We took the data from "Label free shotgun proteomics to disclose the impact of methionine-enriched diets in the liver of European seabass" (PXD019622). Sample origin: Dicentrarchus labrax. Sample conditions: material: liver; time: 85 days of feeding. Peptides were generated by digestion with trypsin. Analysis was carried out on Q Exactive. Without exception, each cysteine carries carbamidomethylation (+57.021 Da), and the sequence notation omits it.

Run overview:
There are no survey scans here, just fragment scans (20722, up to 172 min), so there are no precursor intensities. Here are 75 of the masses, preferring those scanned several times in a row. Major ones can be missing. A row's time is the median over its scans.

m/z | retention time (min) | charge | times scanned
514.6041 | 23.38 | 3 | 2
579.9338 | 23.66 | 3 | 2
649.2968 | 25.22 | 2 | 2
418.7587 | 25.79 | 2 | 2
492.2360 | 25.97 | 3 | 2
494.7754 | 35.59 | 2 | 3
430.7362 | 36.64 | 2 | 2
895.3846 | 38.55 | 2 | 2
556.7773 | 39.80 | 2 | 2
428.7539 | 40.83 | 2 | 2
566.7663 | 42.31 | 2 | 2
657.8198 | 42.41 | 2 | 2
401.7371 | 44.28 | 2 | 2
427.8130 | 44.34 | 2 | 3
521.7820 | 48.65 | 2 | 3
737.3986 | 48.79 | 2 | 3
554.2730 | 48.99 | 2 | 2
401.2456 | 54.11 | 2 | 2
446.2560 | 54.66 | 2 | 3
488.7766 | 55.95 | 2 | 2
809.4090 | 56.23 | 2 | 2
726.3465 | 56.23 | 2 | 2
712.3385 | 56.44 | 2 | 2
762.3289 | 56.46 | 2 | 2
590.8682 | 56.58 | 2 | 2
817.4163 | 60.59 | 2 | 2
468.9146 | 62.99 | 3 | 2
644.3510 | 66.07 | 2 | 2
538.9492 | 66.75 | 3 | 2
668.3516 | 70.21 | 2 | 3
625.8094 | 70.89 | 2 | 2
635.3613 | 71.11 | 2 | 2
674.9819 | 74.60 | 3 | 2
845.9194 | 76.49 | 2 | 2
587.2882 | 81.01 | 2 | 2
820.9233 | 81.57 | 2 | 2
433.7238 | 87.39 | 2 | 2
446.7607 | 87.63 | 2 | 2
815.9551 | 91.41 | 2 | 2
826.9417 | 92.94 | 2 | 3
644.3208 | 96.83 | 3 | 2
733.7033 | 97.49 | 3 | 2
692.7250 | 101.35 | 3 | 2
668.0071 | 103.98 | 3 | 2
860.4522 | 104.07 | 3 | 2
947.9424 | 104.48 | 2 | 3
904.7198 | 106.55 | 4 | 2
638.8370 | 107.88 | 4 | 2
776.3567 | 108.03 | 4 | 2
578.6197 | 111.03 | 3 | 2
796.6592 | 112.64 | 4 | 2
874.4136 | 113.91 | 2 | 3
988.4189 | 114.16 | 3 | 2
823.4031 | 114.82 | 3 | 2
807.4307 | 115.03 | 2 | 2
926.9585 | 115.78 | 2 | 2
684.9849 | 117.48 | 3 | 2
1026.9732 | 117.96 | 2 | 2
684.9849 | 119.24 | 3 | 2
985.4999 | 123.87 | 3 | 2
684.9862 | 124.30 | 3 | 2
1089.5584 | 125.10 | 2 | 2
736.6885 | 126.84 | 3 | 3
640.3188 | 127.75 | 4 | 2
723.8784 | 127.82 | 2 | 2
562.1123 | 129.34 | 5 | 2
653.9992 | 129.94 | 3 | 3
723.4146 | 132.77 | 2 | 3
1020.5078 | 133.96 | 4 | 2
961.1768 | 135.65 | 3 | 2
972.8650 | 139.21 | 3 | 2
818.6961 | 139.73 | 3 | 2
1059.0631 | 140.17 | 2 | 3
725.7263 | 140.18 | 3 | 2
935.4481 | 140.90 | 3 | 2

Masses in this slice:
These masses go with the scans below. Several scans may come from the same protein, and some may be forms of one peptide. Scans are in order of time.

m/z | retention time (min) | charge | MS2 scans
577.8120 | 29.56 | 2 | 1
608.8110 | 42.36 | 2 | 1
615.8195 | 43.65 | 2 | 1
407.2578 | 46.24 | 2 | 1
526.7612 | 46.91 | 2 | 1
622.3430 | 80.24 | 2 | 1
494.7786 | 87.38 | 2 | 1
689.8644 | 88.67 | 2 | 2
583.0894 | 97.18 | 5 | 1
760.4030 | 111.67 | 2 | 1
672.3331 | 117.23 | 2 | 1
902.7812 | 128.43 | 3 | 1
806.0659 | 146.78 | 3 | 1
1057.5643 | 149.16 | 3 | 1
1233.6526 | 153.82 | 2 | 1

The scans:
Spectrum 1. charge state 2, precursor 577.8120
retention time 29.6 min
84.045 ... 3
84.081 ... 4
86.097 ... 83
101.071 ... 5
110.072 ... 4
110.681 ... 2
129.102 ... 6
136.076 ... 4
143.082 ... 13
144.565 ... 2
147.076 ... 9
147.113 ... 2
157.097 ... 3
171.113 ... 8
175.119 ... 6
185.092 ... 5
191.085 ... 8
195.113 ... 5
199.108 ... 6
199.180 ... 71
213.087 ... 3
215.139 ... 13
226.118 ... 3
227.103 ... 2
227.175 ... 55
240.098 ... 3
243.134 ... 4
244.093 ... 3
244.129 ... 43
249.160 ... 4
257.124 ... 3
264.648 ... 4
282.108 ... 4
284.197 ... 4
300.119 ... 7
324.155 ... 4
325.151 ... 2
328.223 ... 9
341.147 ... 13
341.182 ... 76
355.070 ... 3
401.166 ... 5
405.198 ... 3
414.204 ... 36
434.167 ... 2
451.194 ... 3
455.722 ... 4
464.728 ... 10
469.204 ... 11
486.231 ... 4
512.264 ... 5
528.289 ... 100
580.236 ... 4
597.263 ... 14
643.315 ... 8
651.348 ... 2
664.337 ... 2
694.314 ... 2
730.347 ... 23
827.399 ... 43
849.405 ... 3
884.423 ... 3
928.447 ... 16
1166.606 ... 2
Top hit: IITPSDPQQR
Probability correct: 0.99
From: Kynureninase (KYNU, A0A8C4ECR1)
Peaks accounted for: Imm-Q-NH3 = 84.05, Imm-L/I = 86.10, Imm-Q = 101.07, int PS-CO = 157.10, int TP-CO = 171.11, y(1) = 175.12, int PS = 185.09, int TP = 199.11, a(2) = 199.18, int DP = 213.09, int IT = 215.14, int PQ = 226.12, b(2) = 227.18, int QQ = 257.12, int PSD-H2O = 282.11, int PSD = 300.12, b(3) = 328.22, int DPQ = 341.15, int TPSD = 401.17, y(7)-H2O 2+ = 405.20, y(7) 2+ = 414.20, y(8)-H2O 2+ = 455.72, y(8) 2+ = 464.73, int DPQQ = 469.20, y(9)-H2O 2+ = 512.26, y(4) = 528.29, y(5) = 643.32, y(6) = 730.35, y(7) = 827.40, y(8) = 928.45

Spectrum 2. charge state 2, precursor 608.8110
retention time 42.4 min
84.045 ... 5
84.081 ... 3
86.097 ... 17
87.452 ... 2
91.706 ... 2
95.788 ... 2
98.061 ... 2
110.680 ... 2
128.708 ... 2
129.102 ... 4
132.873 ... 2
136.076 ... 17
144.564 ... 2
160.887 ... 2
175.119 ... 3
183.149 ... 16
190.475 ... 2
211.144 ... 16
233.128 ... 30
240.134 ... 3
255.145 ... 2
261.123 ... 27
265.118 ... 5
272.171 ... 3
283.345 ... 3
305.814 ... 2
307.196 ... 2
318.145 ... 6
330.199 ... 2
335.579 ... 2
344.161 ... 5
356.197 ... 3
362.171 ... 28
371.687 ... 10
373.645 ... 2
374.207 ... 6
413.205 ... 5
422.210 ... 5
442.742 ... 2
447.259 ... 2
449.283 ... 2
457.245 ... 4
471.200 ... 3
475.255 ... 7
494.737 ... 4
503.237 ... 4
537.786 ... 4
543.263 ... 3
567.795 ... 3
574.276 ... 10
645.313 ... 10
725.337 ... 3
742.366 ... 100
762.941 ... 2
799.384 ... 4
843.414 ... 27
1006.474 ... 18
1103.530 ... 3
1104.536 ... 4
Top hit: IPYTPAAACPR
Probability correct: 0.99
From: UDP-glucose 6-dehydrogenase (ugdh, A0A8C4ITG8)
Peaks accounted for: Imm-L/I = 86.10, Imm-Y = 136.08, y(1) = 175.12, a(2) = 183.15, b(2) = 211.14, int PY-CO = 233.13, int PAA = 240.13, y(2)-NH3 = 255.15, int PY = 261.12, int YT = 265.12, y(2) = 272.17, int PYT-H2O = 344.16, b(3)-H2O = 356.20, int PYT = 362.17, y(7) 2+ = 371.69, b(3) = 374.21, y(8)-H2O 2+ = 413.21, y(8) 2+ = 422.21, a(4) = 447.26, b(4)-H2O = 457.25, int PAAAC = 471.20, b(4) = 475.26, y(9)-H2O 2+ = 494.74, y(4) = 503.24, y(10)-H2O 2+ = 543.26, y(5) = 574.28, y(6) = 645.31, y(7)-NH3 = 725.34, y(7) = 742.37, y(8) = 843.41, y(9) = 1006.47, y(10) = 1103.53, y(10) isotope = 1104.54

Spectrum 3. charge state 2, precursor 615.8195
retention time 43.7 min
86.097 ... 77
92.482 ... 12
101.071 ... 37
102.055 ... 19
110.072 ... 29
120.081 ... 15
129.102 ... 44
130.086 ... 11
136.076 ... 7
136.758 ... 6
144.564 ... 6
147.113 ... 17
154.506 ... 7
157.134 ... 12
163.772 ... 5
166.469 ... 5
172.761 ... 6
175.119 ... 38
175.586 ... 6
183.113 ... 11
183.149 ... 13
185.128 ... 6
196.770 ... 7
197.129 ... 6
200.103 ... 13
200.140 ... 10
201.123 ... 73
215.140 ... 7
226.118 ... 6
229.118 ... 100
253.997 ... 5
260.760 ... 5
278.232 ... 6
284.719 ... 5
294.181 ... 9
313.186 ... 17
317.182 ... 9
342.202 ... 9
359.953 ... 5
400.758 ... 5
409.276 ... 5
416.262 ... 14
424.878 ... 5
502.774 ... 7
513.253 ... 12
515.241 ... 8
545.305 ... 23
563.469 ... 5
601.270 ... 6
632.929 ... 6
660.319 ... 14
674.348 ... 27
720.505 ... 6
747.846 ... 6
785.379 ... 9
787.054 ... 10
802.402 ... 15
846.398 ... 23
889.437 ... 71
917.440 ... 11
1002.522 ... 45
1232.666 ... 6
Top hit: VELSQEELQR
Probability correct: 0.99
From: Periodic tryptophan protein 1 homolog (pwp1, A0A8P4K5F5)
Peaks accounted for: Imm-L/I = 86.10, Imm-Q = 101.07, Imm-E = 102.06, y(1) = 175.12, a(2) = 201.12, b(2) = 229.12, b(3) = 342.20, y(3) = 416.26, y(4) = 545.31, y(5) = 674.35, y(6)-NH3 = 785.38, y(6) = 802.40, y(7) = 889.44, y(8) = 1002.52

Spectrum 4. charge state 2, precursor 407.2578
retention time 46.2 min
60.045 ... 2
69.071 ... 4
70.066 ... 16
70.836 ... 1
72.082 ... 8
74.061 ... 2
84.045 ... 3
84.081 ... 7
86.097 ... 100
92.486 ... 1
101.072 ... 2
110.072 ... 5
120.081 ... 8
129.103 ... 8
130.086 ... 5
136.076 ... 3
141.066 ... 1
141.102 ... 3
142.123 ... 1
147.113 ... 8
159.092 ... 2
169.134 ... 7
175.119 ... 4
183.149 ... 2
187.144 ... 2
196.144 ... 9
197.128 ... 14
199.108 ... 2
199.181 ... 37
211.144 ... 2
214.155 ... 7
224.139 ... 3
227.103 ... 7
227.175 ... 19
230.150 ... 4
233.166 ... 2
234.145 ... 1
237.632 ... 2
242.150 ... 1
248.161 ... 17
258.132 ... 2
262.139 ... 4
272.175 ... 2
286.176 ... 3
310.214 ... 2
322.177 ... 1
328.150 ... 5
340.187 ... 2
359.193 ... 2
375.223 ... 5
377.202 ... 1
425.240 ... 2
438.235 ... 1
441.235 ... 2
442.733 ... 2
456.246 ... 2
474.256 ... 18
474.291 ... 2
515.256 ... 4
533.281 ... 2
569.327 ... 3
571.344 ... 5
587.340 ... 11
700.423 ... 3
Top hit: ILLPETK
Probability correct: 0.99
From: Soluble calcium-activated nucleotidase 1 (cant1a, A0A8C4HDH8)
Peaks accounted for: Imm-P = 70.07, Imm-T = 74.06, Imm-E-H2O = 84.05, Imm-K-NH3 = 84.08, Imm-L/I = 86.10, y(1)-H2O = 129.10, y(1)-NH3 = 130.09, y(1) = 147.11, int LP-CO = 183.15, int PE-CO = 199.11, a(2) = 199.18, int LP = 211.14, int PE = 227.10, b(2) = 227.18, y(2)-H2O = 230.15, y(4) 2+ = 237.63, y(2) = 248.16, int LPE-H2O = 322.18, int PET = 328.15, int LPE = 340.19, y(3)-H2O = 359.19, y(3) = 377.20, int LPET = 441.24, y(4)-H2O = 456.25, y(4) = 474.26, y(5)-H2O = 569.33, y(5) = 587.34, y(6) = 700.42

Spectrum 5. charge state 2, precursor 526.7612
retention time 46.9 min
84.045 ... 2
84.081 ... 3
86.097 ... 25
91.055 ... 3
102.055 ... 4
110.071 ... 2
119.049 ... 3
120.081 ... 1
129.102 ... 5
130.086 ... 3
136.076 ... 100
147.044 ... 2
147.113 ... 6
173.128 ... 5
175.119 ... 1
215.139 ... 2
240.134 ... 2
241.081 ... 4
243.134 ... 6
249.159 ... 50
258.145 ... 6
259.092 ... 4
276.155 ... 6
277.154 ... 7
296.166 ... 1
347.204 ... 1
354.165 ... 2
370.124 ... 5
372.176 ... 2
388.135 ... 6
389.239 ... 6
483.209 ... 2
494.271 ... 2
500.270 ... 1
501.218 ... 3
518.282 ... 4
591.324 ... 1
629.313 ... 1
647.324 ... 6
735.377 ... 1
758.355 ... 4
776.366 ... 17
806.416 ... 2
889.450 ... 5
Top hit: YLEEELEK
Probability correct: 0.99
From: Kynureninase (KYNU, A0A8C4ECR1)
Peaks accounted for: Imm-E-H2O = 84.05, Imm-K-NH3 = 84.08, Imm-L/I = 86.10, Imm-E = 102.06, y(1)-H2O = 129.10, y(1)-NH3 = 130.09, Imm-Y = 136.08, y(1) = 147.11, int LE-CO = 215.14, int EE-H2O = 241.08, int LE = 243.13, a(2) = 249.16, y(2)-H2O = 258.15, int EE = 259.09, y(2) = 276.16, b(2) = 277.15, int LEE-H2O = 354.17, int EEE-H2O = 370.12, int LEE = 372.18, int EEE = 388.14, y(3) = 389.24, y(4)-H2O = 500.27, int LEEE = 501.22, y(4) = 518.28, y(5)-H2O = 629.31, y(5) = 647.32, y(6)-H2O = 758.36, y(6) = 776.37, y(7) = 889.45

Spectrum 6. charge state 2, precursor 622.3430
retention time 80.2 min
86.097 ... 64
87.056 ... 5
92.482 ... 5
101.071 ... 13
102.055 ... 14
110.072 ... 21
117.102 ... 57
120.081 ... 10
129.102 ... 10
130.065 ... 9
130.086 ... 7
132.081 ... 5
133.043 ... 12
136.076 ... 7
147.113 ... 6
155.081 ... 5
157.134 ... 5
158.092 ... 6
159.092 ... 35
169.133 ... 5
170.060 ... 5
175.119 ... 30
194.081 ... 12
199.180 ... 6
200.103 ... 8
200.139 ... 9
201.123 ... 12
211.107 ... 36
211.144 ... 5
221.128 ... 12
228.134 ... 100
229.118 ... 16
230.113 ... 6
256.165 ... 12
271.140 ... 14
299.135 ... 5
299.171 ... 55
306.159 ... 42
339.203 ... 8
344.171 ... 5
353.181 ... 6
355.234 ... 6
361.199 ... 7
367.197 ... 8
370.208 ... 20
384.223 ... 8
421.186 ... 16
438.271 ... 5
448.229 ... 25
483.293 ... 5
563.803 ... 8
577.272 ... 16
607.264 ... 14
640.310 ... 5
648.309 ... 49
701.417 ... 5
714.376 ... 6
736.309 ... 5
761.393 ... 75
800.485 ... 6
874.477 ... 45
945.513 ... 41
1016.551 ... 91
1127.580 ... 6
Top hit: VQAAIIAESWR
Probability correct: 0.99
From: Crystallin, lambda 1 (cryl1, A0A8C4EZ84)
Peaks accounted for: Imm-L/I = 86.10, Imm-Q = 101.07, Imm-E = 102.06, y(1)-NH3 = 158.09, Imm-W = 159.09, y(1) = 175.12, int QA = 200.10, a(2) = 200.14, b(2)-NH3 = 211.11, b(2) = 228.13, int AAI = 256.17, int QAA = 271.14, b(3) = 299.17, y(2)-NH3 = 344.17, b(4)-NH3 = 353.18, y(2) = 361.20, b(4) = 370.21, int QAAI = 384.22, y(3) = 448.23, b(5) = 483.29, y(10)-H2O 2+ = 563.80, y(4) = 577.27, y(5) = 648.31, y(6) = 761.39, y(7) = 874.48, y(8) = 945.51, y(9) = 1016.55, y(10)-NH3 = 1127.58

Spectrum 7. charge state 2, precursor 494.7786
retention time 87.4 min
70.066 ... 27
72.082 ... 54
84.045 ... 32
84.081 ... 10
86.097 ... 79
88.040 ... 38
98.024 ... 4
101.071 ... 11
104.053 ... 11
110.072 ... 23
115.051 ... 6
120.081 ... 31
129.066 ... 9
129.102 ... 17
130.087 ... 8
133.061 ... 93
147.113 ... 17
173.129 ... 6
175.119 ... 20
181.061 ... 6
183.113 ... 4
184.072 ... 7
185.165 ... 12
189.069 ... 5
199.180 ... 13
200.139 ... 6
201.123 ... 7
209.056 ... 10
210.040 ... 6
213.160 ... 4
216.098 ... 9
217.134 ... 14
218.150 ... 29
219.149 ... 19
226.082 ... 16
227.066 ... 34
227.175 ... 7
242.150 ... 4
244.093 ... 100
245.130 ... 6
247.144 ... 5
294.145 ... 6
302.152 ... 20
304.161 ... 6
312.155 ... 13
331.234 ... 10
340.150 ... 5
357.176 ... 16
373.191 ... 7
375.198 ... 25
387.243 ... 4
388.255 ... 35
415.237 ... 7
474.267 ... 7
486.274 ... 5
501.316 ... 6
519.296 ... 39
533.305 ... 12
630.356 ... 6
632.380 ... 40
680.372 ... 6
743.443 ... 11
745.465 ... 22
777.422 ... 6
Top hit: DQLLMGLAK
Probability correct: 0.99
From: Crystallin, lambda 1 (cryl1, A0A8C4EZ84)
Peaks accounted for: Imm-Q-NH3 = 84.05, Imm-K-NH3 = 84.08, Imm-L/I = 86.10, a(1) = 88.04, Imm-Q = 101.07, Imm-M = 104.05, y(1)-H2O = 129.10, y(1)-NH3 = 130.09, y(1) = 147.11, int MG = 189.07, int LL-CO = 199.18, y(2)-H2O = 200.14, y(2)-NH3 = 201.12, a(2) = 216.10, y(2) = 218.15, b(2)-H2O = 226.08, b(2)-NH3 = 227.07, int LL = 227.18, int QL = 242.15, b(2) = 244.09, int LM = 245.13, int LMG = 302.15, y(3) = 331.23, b(3)-NH3 = 340.15, b(3) = 357.18, int MGLA = 373.19, y(4) = 388.26, int LLMG = 415.24, int QLLM = 486.27, y(5) = 519.30, y(6) = 632.38, y(7) = 745.47

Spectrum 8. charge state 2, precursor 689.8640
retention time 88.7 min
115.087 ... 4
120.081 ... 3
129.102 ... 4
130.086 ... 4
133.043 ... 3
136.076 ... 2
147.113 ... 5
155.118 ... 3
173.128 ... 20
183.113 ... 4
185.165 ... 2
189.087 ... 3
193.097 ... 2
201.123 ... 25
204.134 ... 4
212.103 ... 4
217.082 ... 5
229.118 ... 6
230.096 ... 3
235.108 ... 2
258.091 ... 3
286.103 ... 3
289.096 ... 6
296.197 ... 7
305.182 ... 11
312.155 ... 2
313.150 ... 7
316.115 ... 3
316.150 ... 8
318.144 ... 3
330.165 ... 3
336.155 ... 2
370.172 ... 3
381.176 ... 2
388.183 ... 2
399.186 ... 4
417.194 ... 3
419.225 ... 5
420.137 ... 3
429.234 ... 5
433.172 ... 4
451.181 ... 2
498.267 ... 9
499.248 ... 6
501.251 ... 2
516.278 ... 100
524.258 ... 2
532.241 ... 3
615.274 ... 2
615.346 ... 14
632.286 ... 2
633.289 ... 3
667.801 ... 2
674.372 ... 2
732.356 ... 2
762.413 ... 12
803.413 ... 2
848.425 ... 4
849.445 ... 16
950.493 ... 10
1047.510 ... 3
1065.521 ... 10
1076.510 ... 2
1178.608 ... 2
Top hit: LSLDTSFVPNTGK
Probability correct: 0.99
From: Non-selective voltage-gated ion channel VDAC3 (vdac3, A0A8C4EDF4)
Peaks accounted for: Imm-F = 120.08, y(1)-H2O = 129.10, y(1)-NH3 = 130.09, y(1) = 147.11, a(2) = 173.13, b(2)-H2O = 183.11, int TS = 189.09, b(2) = 201.12, y(2) = 204.13, int PN = 212.10, int DT = 217.08, int LD = 229.12, int SF = 235.11, b(3)-H2O = 296.20, y(3) = 305.18, int LDT-H2O = 312.16, int PNT = 313.15, int SLD = 316.15, int TSF-H2O = 318.14, int LDT = 330.17, int TSF = 336.16, int PNTG = 370.17, y(4) = 419.23, b(4) = 429.23, int DTSF = 451.18, y(5)-H2O = 498.27, y(5)-NH3 = 499.25, y(5) = 516.28, y(10)-H2O 2+ = 524.26, y(6) = 615.35, y(7) = 762.41, y(8) = 849.45, y(9) = 950.49, y(10)-H2O = 1047.51, y(10) = 1065.52, y(11) = 1178.61
Probable co-eluting peptide: VLCQMVPCGSEEVDEAIK, 3+, precursor 688.65. Ions: b(4) = 501.25, b(5) = 632.29, y(6) = 674.37, y(7) = 803.41, y(10) = 1076.51

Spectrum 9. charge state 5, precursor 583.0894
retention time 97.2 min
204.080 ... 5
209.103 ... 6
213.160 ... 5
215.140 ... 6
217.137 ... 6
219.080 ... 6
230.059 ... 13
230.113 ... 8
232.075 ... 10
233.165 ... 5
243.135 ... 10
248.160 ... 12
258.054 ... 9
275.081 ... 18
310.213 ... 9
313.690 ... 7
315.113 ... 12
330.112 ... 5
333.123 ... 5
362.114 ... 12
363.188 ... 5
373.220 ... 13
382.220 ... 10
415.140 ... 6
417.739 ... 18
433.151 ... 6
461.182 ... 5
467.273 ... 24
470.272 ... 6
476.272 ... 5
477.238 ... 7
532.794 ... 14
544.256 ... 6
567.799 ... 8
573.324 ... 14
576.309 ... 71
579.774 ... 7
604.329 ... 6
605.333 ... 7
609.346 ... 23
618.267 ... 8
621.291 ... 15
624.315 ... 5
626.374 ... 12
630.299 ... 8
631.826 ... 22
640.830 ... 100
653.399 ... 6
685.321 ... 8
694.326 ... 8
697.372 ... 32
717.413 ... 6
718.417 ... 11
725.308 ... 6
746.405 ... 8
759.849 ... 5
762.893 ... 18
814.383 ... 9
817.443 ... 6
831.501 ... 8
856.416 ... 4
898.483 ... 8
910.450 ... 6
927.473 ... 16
Top hit: CNSAGKPVICATQMLESMVAHPRPTR
Probability correct: 0.99
From: Pyruvate kinase (pklr, A0A8C4GJQ6)
Peaks accounted for: int CA-CO = 204.08, int AH = 209.10, int VI = 213.16, int LE-CO = 215.14, int SM = 219.08, int TQ = 230.11, int CA = 232.08, int LE = 243.14, b(2)-NH3 = 258.05, b(2) = 275.08, int PVI = 310.21, y(5) 2+ = 313.69, int CAT-H2O = 315.11, int CAT = 333.12, b(3) = 362.11, y(3) = 373.22, y(6) 2+ = 382.22, b(4)-H2O = 415.14, y(7) 2+ = 417.74, b(4) = 433.15, int CATQ = 461.18, y(8) 2+ = 467.27, y(9) 2+ = 532.79, b(10) 2+ = 544.26, y(10)-NH3 2+ = 567.80, y(10) 2+ = 576.31, b(11) 2+ = 579.77, y(5)-NH3 = 609.35, b(6) = 618.27, b(12)-H2O 2+ = 621.29, y(5) = 626.37, b(12) 2+ = 630.30, y(11)-H2O 2+ = 631.83, y(11) 2+ = 640.83, b(13)-H2O 2+ = 685.32, b(13) 2+ = 694.33, y(12) 2+ = 697.37, y(6)-NH3 = 746.41, b(14) 2+ = 759.85, y(13) 2+ = 762.89, b(8) = 814.38, y(7)-NH3 = 817.44, b(9)-NH3 = 910.45, b(9) = 927.47

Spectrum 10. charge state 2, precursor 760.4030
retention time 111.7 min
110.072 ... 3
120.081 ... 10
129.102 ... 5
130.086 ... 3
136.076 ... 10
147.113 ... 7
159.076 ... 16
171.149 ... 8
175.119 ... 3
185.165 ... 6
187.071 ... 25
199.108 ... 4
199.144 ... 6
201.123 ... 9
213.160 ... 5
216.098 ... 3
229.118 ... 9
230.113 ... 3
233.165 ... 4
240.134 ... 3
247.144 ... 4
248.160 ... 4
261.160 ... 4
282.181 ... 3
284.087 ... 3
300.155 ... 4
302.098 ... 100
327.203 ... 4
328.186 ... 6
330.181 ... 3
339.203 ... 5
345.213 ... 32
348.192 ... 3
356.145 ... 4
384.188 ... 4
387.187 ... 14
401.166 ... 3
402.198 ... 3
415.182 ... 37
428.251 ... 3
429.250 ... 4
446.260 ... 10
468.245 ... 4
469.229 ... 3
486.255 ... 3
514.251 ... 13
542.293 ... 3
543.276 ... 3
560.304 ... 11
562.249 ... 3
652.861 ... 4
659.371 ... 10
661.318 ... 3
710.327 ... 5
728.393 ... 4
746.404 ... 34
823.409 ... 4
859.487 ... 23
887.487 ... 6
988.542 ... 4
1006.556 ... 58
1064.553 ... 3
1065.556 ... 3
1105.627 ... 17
Top hit: DADLVFISVNTPTK
Probability correct: 0.99
From: UDP-glucose 6-dehydrogenase (ugdh, A0A8C4ITG8)
Peaks accounted for: Imm-F = 120.08, y(1)-H2O = 129.10, y(1)-NH3 = 130.09, y(1) = 147.11, a(2) = 159.08, int LV-CO = 185.17, b(2) = 187.07, int TP = 199.11, int IS = 201.12, int LV = 213.16, int NT = 216.10, int DL = 229.12, int FI-CO = 233.17, int VF = 247.14, y(2) = 248.16, int FI = 261.16, b(3)-H2O = 284.09, int ADL = 300.16, b(3) = 302.10, y(3)-H2O = 327.20, y(3)-NH3 = 328.19, int FIS-H2O = 330.18, y(3) = 345.21, int FIS = 348.19, a(4) = 387.19, int SVNT = 402.20, b(4) = 415.18, y(4)-H2O = 428.25, y(4) = 446.26, a(5) = 486.26, b(5) = 514.25, y(5)-H2O = 542.29, y(5)-NH3 = 543.28, y(5) = 560.30, y(6) = 659.37, b(6) = 661.32, y(7)-H2O = 728.39, y(7) = 746.40, y(8) = 859.49, y(9)-H2O = 988.54, y(9) = 1006.56, y(10) = 1105.63

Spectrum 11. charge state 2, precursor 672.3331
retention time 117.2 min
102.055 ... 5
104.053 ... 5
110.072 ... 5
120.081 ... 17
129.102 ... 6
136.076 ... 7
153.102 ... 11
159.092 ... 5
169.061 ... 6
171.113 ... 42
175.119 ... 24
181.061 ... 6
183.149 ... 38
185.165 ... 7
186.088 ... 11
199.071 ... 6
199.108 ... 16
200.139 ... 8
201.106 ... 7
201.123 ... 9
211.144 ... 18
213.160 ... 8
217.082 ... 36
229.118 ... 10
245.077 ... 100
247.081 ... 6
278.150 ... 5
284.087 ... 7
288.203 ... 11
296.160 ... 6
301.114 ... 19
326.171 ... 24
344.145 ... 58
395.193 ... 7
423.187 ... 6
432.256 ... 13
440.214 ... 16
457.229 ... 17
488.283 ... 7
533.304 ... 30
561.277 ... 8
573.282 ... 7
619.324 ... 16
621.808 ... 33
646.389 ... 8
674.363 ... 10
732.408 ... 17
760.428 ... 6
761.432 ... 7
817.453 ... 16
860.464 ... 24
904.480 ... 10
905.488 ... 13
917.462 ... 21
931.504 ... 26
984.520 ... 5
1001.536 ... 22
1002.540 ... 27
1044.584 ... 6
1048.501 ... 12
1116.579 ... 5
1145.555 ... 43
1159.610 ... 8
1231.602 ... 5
Top hit: TPPMGWLAWER
Probability correct: 0.99
From: Alpha-galactosidase (LOC127367896, A0A8C4EKG7)
Peaks accounted for: Imm-E = 102.06, Imm-M = 104.05, Imm-W = 159.09, a(2) = 171.11, y(1) = 175.12, b(2) = 199.11, b(3)-H2O = 278.15, b(3) = 296.16, y(4) = 561.28, y(9) 2+ = 573.28, y(10) 2+ = 621.81, y(5) = 674.36, y(7) = 917.46, y(8) = 1048.50, y(9) = 1145.56
Probable co-eluting peptide: GQDLAQIMAEIR, 2+, precursor 672.85. Ions: b(2) = 186.09, y(2) = 288.20, b(3) = 301.11, y(4) = 488.28, y(5) = 619.32, y(6) = 732.41, y(7) = 860.46, y(8) = 931.50, y(9) = 1044.58, y(10) = 1159.61

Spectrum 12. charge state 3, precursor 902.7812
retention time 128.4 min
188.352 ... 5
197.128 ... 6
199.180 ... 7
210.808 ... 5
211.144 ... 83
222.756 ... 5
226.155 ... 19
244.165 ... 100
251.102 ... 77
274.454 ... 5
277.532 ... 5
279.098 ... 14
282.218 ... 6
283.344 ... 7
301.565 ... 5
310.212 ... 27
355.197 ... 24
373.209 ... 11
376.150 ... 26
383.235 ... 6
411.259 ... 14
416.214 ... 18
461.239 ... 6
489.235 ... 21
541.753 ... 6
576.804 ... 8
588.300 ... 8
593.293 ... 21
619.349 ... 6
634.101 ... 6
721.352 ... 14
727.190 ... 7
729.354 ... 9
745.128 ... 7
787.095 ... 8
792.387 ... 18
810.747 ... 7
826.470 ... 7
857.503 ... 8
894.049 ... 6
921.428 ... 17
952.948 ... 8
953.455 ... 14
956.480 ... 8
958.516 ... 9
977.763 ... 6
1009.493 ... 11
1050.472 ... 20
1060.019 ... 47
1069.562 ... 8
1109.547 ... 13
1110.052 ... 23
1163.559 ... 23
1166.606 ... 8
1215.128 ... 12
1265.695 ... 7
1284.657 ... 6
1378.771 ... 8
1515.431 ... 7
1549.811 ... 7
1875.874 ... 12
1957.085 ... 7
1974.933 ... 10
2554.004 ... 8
Top hit: DYPLVTLNEDRNILEEAQGYEPK
Probability correct: 0.99
From: Coatomer subunit beta' (copb2, A0A8C4EJ59)
Peaks accounted for: int PL = 211.14, y(2)-H2O = 226.16, y(2) = 244.17, a(2) = 251.10, b(2) = 279.10, int PLV = 310.21, y(3)-H2O = 355.20, y(3) = 373.21, b(3) = 376.15, int PLVT = 411.26, a(4) = 461.24, b(4) = 489.24, b(5) = 588.30, y(5) = 593.29, y(6) = 721.35, y(7) = 792.39, y(8) = 921.43, y(16) 2+ = 952.95, y(16) 2+ isotope = 953.46, y(17) 2+ = 1009.49, y(9) = 1050.47, y(18) 2+ = 1060.02, y(19) 2+ = 1109.55, y(19) 2+ isotope = 1110.05, y(10) = 1163.56

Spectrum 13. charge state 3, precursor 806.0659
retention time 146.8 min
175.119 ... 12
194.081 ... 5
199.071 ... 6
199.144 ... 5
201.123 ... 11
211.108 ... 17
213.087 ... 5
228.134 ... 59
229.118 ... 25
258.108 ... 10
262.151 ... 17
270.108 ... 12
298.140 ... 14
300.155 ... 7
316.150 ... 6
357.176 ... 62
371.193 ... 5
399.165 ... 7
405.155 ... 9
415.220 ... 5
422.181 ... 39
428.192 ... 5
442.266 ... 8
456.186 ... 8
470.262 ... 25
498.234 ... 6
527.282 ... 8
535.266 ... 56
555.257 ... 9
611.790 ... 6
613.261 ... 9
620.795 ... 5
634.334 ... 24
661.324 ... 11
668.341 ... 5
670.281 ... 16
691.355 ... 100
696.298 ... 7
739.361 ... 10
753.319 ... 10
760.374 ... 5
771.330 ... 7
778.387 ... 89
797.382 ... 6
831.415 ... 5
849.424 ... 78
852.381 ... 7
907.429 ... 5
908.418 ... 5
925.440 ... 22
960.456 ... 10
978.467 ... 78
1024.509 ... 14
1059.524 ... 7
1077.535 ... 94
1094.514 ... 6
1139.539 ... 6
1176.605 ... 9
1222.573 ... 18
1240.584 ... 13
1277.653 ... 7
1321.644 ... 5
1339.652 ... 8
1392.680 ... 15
Top hit: VQEIGPDWVDTVVEASGVLCSR
Probability correct: 0.99
From: Pyruvate kinase (pklr, A0A8C4GJQ6)
Peaks accounted for: y(1) = 175.12, int VV = 199.14, int TV = 201.12, b(2)-NH3 = 211.11, int PD = 213.09, b(2) = 228.13, int VE = 229.12, int QE = 258.11, y(2) = 262.15, int GPD = 270.11, int VDT-H2O = 298.14, int EIG = 300.16, int VDT = 316.15, b(3) = 357.18, int QEI = 371.19, int PDW = 399.17, y(3)-NH3 = 405.16, int VDTV = 415.22, y(3) = 422.18, a(4) = 442.27, int GPDW = 456.19, b(4) = 470.26, int PDWV = 498.23, b(5) = 527.28, y(4) = 535.27, int PDWVD = 613.26, y(5) = 634.33, y(6) = 691.36, b(7) = 739.36, y(7)-H2O = 760.37, y(7) = 778.39, y(8)-H2O = 831.42, y(8) = 849.42, b(8)-H2O = 907.43, b(8)-NH3 = 908.42, b(8) = 925.44, y(9)-H2O = 960.46, y(9) = 978.47, b(9) = 1024.51, y(10)-H2O = 1059.52, y(10) = 1077.54, b(10) = 1139.54, y(11) = 1176.61, b(11)-H2O = 1222.57, b(11) = 1240.58, y(12) = 1277.65, b(12)-H2O = 1321.64, b(12) = 1339.65, y(13) = 1392.68

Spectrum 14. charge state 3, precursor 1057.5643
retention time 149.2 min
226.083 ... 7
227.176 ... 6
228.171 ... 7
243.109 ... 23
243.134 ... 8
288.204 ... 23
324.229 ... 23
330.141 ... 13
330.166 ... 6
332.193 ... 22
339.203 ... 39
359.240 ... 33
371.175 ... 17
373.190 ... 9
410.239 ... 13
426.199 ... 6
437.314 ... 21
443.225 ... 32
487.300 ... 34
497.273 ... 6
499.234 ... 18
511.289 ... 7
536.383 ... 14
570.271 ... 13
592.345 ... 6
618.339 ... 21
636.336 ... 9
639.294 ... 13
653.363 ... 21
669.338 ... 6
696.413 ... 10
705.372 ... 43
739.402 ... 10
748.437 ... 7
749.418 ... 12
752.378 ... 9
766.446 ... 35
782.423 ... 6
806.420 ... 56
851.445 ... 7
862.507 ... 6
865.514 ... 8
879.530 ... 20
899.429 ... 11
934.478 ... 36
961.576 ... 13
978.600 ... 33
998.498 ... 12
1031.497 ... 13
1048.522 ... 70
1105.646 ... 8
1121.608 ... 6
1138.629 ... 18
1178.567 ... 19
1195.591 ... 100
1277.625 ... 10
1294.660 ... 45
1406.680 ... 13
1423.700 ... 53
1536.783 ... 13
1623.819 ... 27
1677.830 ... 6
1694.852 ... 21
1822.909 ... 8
Top hit: LSNQPILLVCPLQASLEVFNQTSMQALR
Probability correct: 0.99
From: Kynureninase (KYNU, A0A8C4ECR1)
Peaks accounted for: int IL = 227.18, int NQ = 243.11, int LE = 243.13, y(2) = 288.20, int PIL = 324.23, int SNQ = 330.14, int SLE = 330.17, int QPI = 339.20, y(3) = 359.24, int CPL = 371.18, int LVC = 373.19, int PLQA = 410.24, b(4)-NH3 = 426.20, int PILL = 437.31, b(4) = 443.23, y(4) = 487.30, int PLQAS = 497.27, int CPLQ = 499.23, int PILLV = 536.38, y(5) = 618.34, b(6)-NH3 = 636.34, b(6) = 653.36, int PILLVC = 696.41, y(6) = 705.37, b(7)-H2O = 748.44, b(7)-NH3 = 749.42, b(7) = 766.45, y(7) = 806.42, b(8)-NH3 = 862.51, b(8) = 879.53, y(8) = 934.48, b(9)-NH3 = 961.58, b(9) = 978.60, y(9)-NH3 = 1031.50, y(9) = 1048.52, b(10)-NH3 = 1121.61, b(10) = 1138.63, y(10)-NH3 = 1178.57, y(10) = 1195.59, y(11)-NH3 = 1277.63, y(11) = 1294.66, y(12)-NH3 = 1406.68, y(12) = 1423.70, y(13) = 1536.78, y(14) = 1623.82, y(15)-NH3 = 1677.83, y(15) = 1694.85, y(16) = 1822.91

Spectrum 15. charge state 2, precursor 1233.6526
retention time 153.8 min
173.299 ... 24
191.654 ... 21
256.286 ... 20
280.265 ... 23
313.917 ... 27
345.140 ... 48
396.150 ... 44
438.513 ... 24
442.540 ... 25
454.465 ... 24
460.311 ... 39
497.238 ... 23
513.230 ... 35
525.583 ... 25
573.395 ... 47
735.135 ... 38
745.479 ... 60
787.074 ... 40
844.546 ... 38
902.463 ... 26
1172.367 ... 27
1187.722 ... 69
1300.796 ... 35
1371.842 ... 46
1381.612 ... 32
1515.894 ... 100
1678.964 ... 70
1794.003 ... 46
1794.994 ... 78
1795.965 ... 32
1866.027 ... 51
Top hit: AVSDASAADYGSAIETLVTAISLIK
Probability correct: 0.90
From: Cleavage and polyadenylation specificity factor subunit 6 (cpsf6, A0A8P4K2C3)
Peaks accounted for: int DASA = 345.14, y(4) = 460.31, b(6)-H2O = 513.23, y(5) = 573.40, y(7) = 745.48, y(8) = 844.55, y(11) = 1187.72, y(12) = 1300.80, y(13) = 1371.84, y(15) = 1515.89, y(16) = 1678.96

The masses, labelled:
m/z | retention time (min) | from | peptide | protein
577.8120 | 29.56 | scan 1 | IITPSDPQQR | KYNU
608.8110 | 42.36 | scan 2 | IPYTPAAACPR | ugdh
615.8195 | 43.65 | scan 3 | VELSQEELQR | pwp1
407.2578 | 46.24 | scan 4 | ILLPETK | cant1a
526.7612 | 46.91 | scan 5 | YLEEELEK | KYNU
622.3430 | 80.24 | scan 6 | VQAAIIAESWR | cryl1
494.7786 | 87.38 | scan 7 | DQLLMGLAK | cryl1
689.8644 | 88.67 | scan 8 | LSLDTSFVPNTGK | vdac3
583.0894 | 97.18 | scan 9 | CNSAGKPVICATQMLESMVAHPRPTR | pklr
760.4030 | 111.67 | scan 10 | DADLVFISVNTPTK | ugdh
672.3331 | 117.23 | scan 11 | TPPMGWLAWER | Alpha-galactosidase (A0A8C4EKG7)
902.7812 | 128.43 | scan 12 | DYPLVTLNEDRNILEEAQGYEPK | copb2
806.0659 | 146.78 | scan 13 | VQEIGPDWVDTVVEASGVLCSR | pklr
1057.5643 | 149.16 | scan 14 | LSNQPILLVCPLQASLEVFNQTSMQALR | KYNU
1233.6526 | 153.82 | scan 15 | AVSDASAADYGSAIETLVTAISLIK | cpsf6

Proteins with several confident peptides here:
- Scans 1, 5 and 14: 3 peptides of Kynureninase (KYNU, A0A8C4ECR1). These scans cover residues 86-93, 331-358 and 390-399 of its 469 residues.
- Scans 2 and 10: 2 peptides of UDP-glucose 6-dehydrogenase (ugdh, A0A8C4ITG8). These scans cover residues 81-94 and 473-483 of its 496 residues.
- Scans 6 and 7: 2 peptides of Crystallin, lambda 1 (cryl1, A0A8C4EZ84). These scans cover residues 198-208 and 304-312 of its 317 residues.
- Scans 9 and 13: 2 peptides of Pyruvate kinase (pklr, A0A8C4GJQ6). These scans cover residues 230-251 and 363-388 of its 577 residues.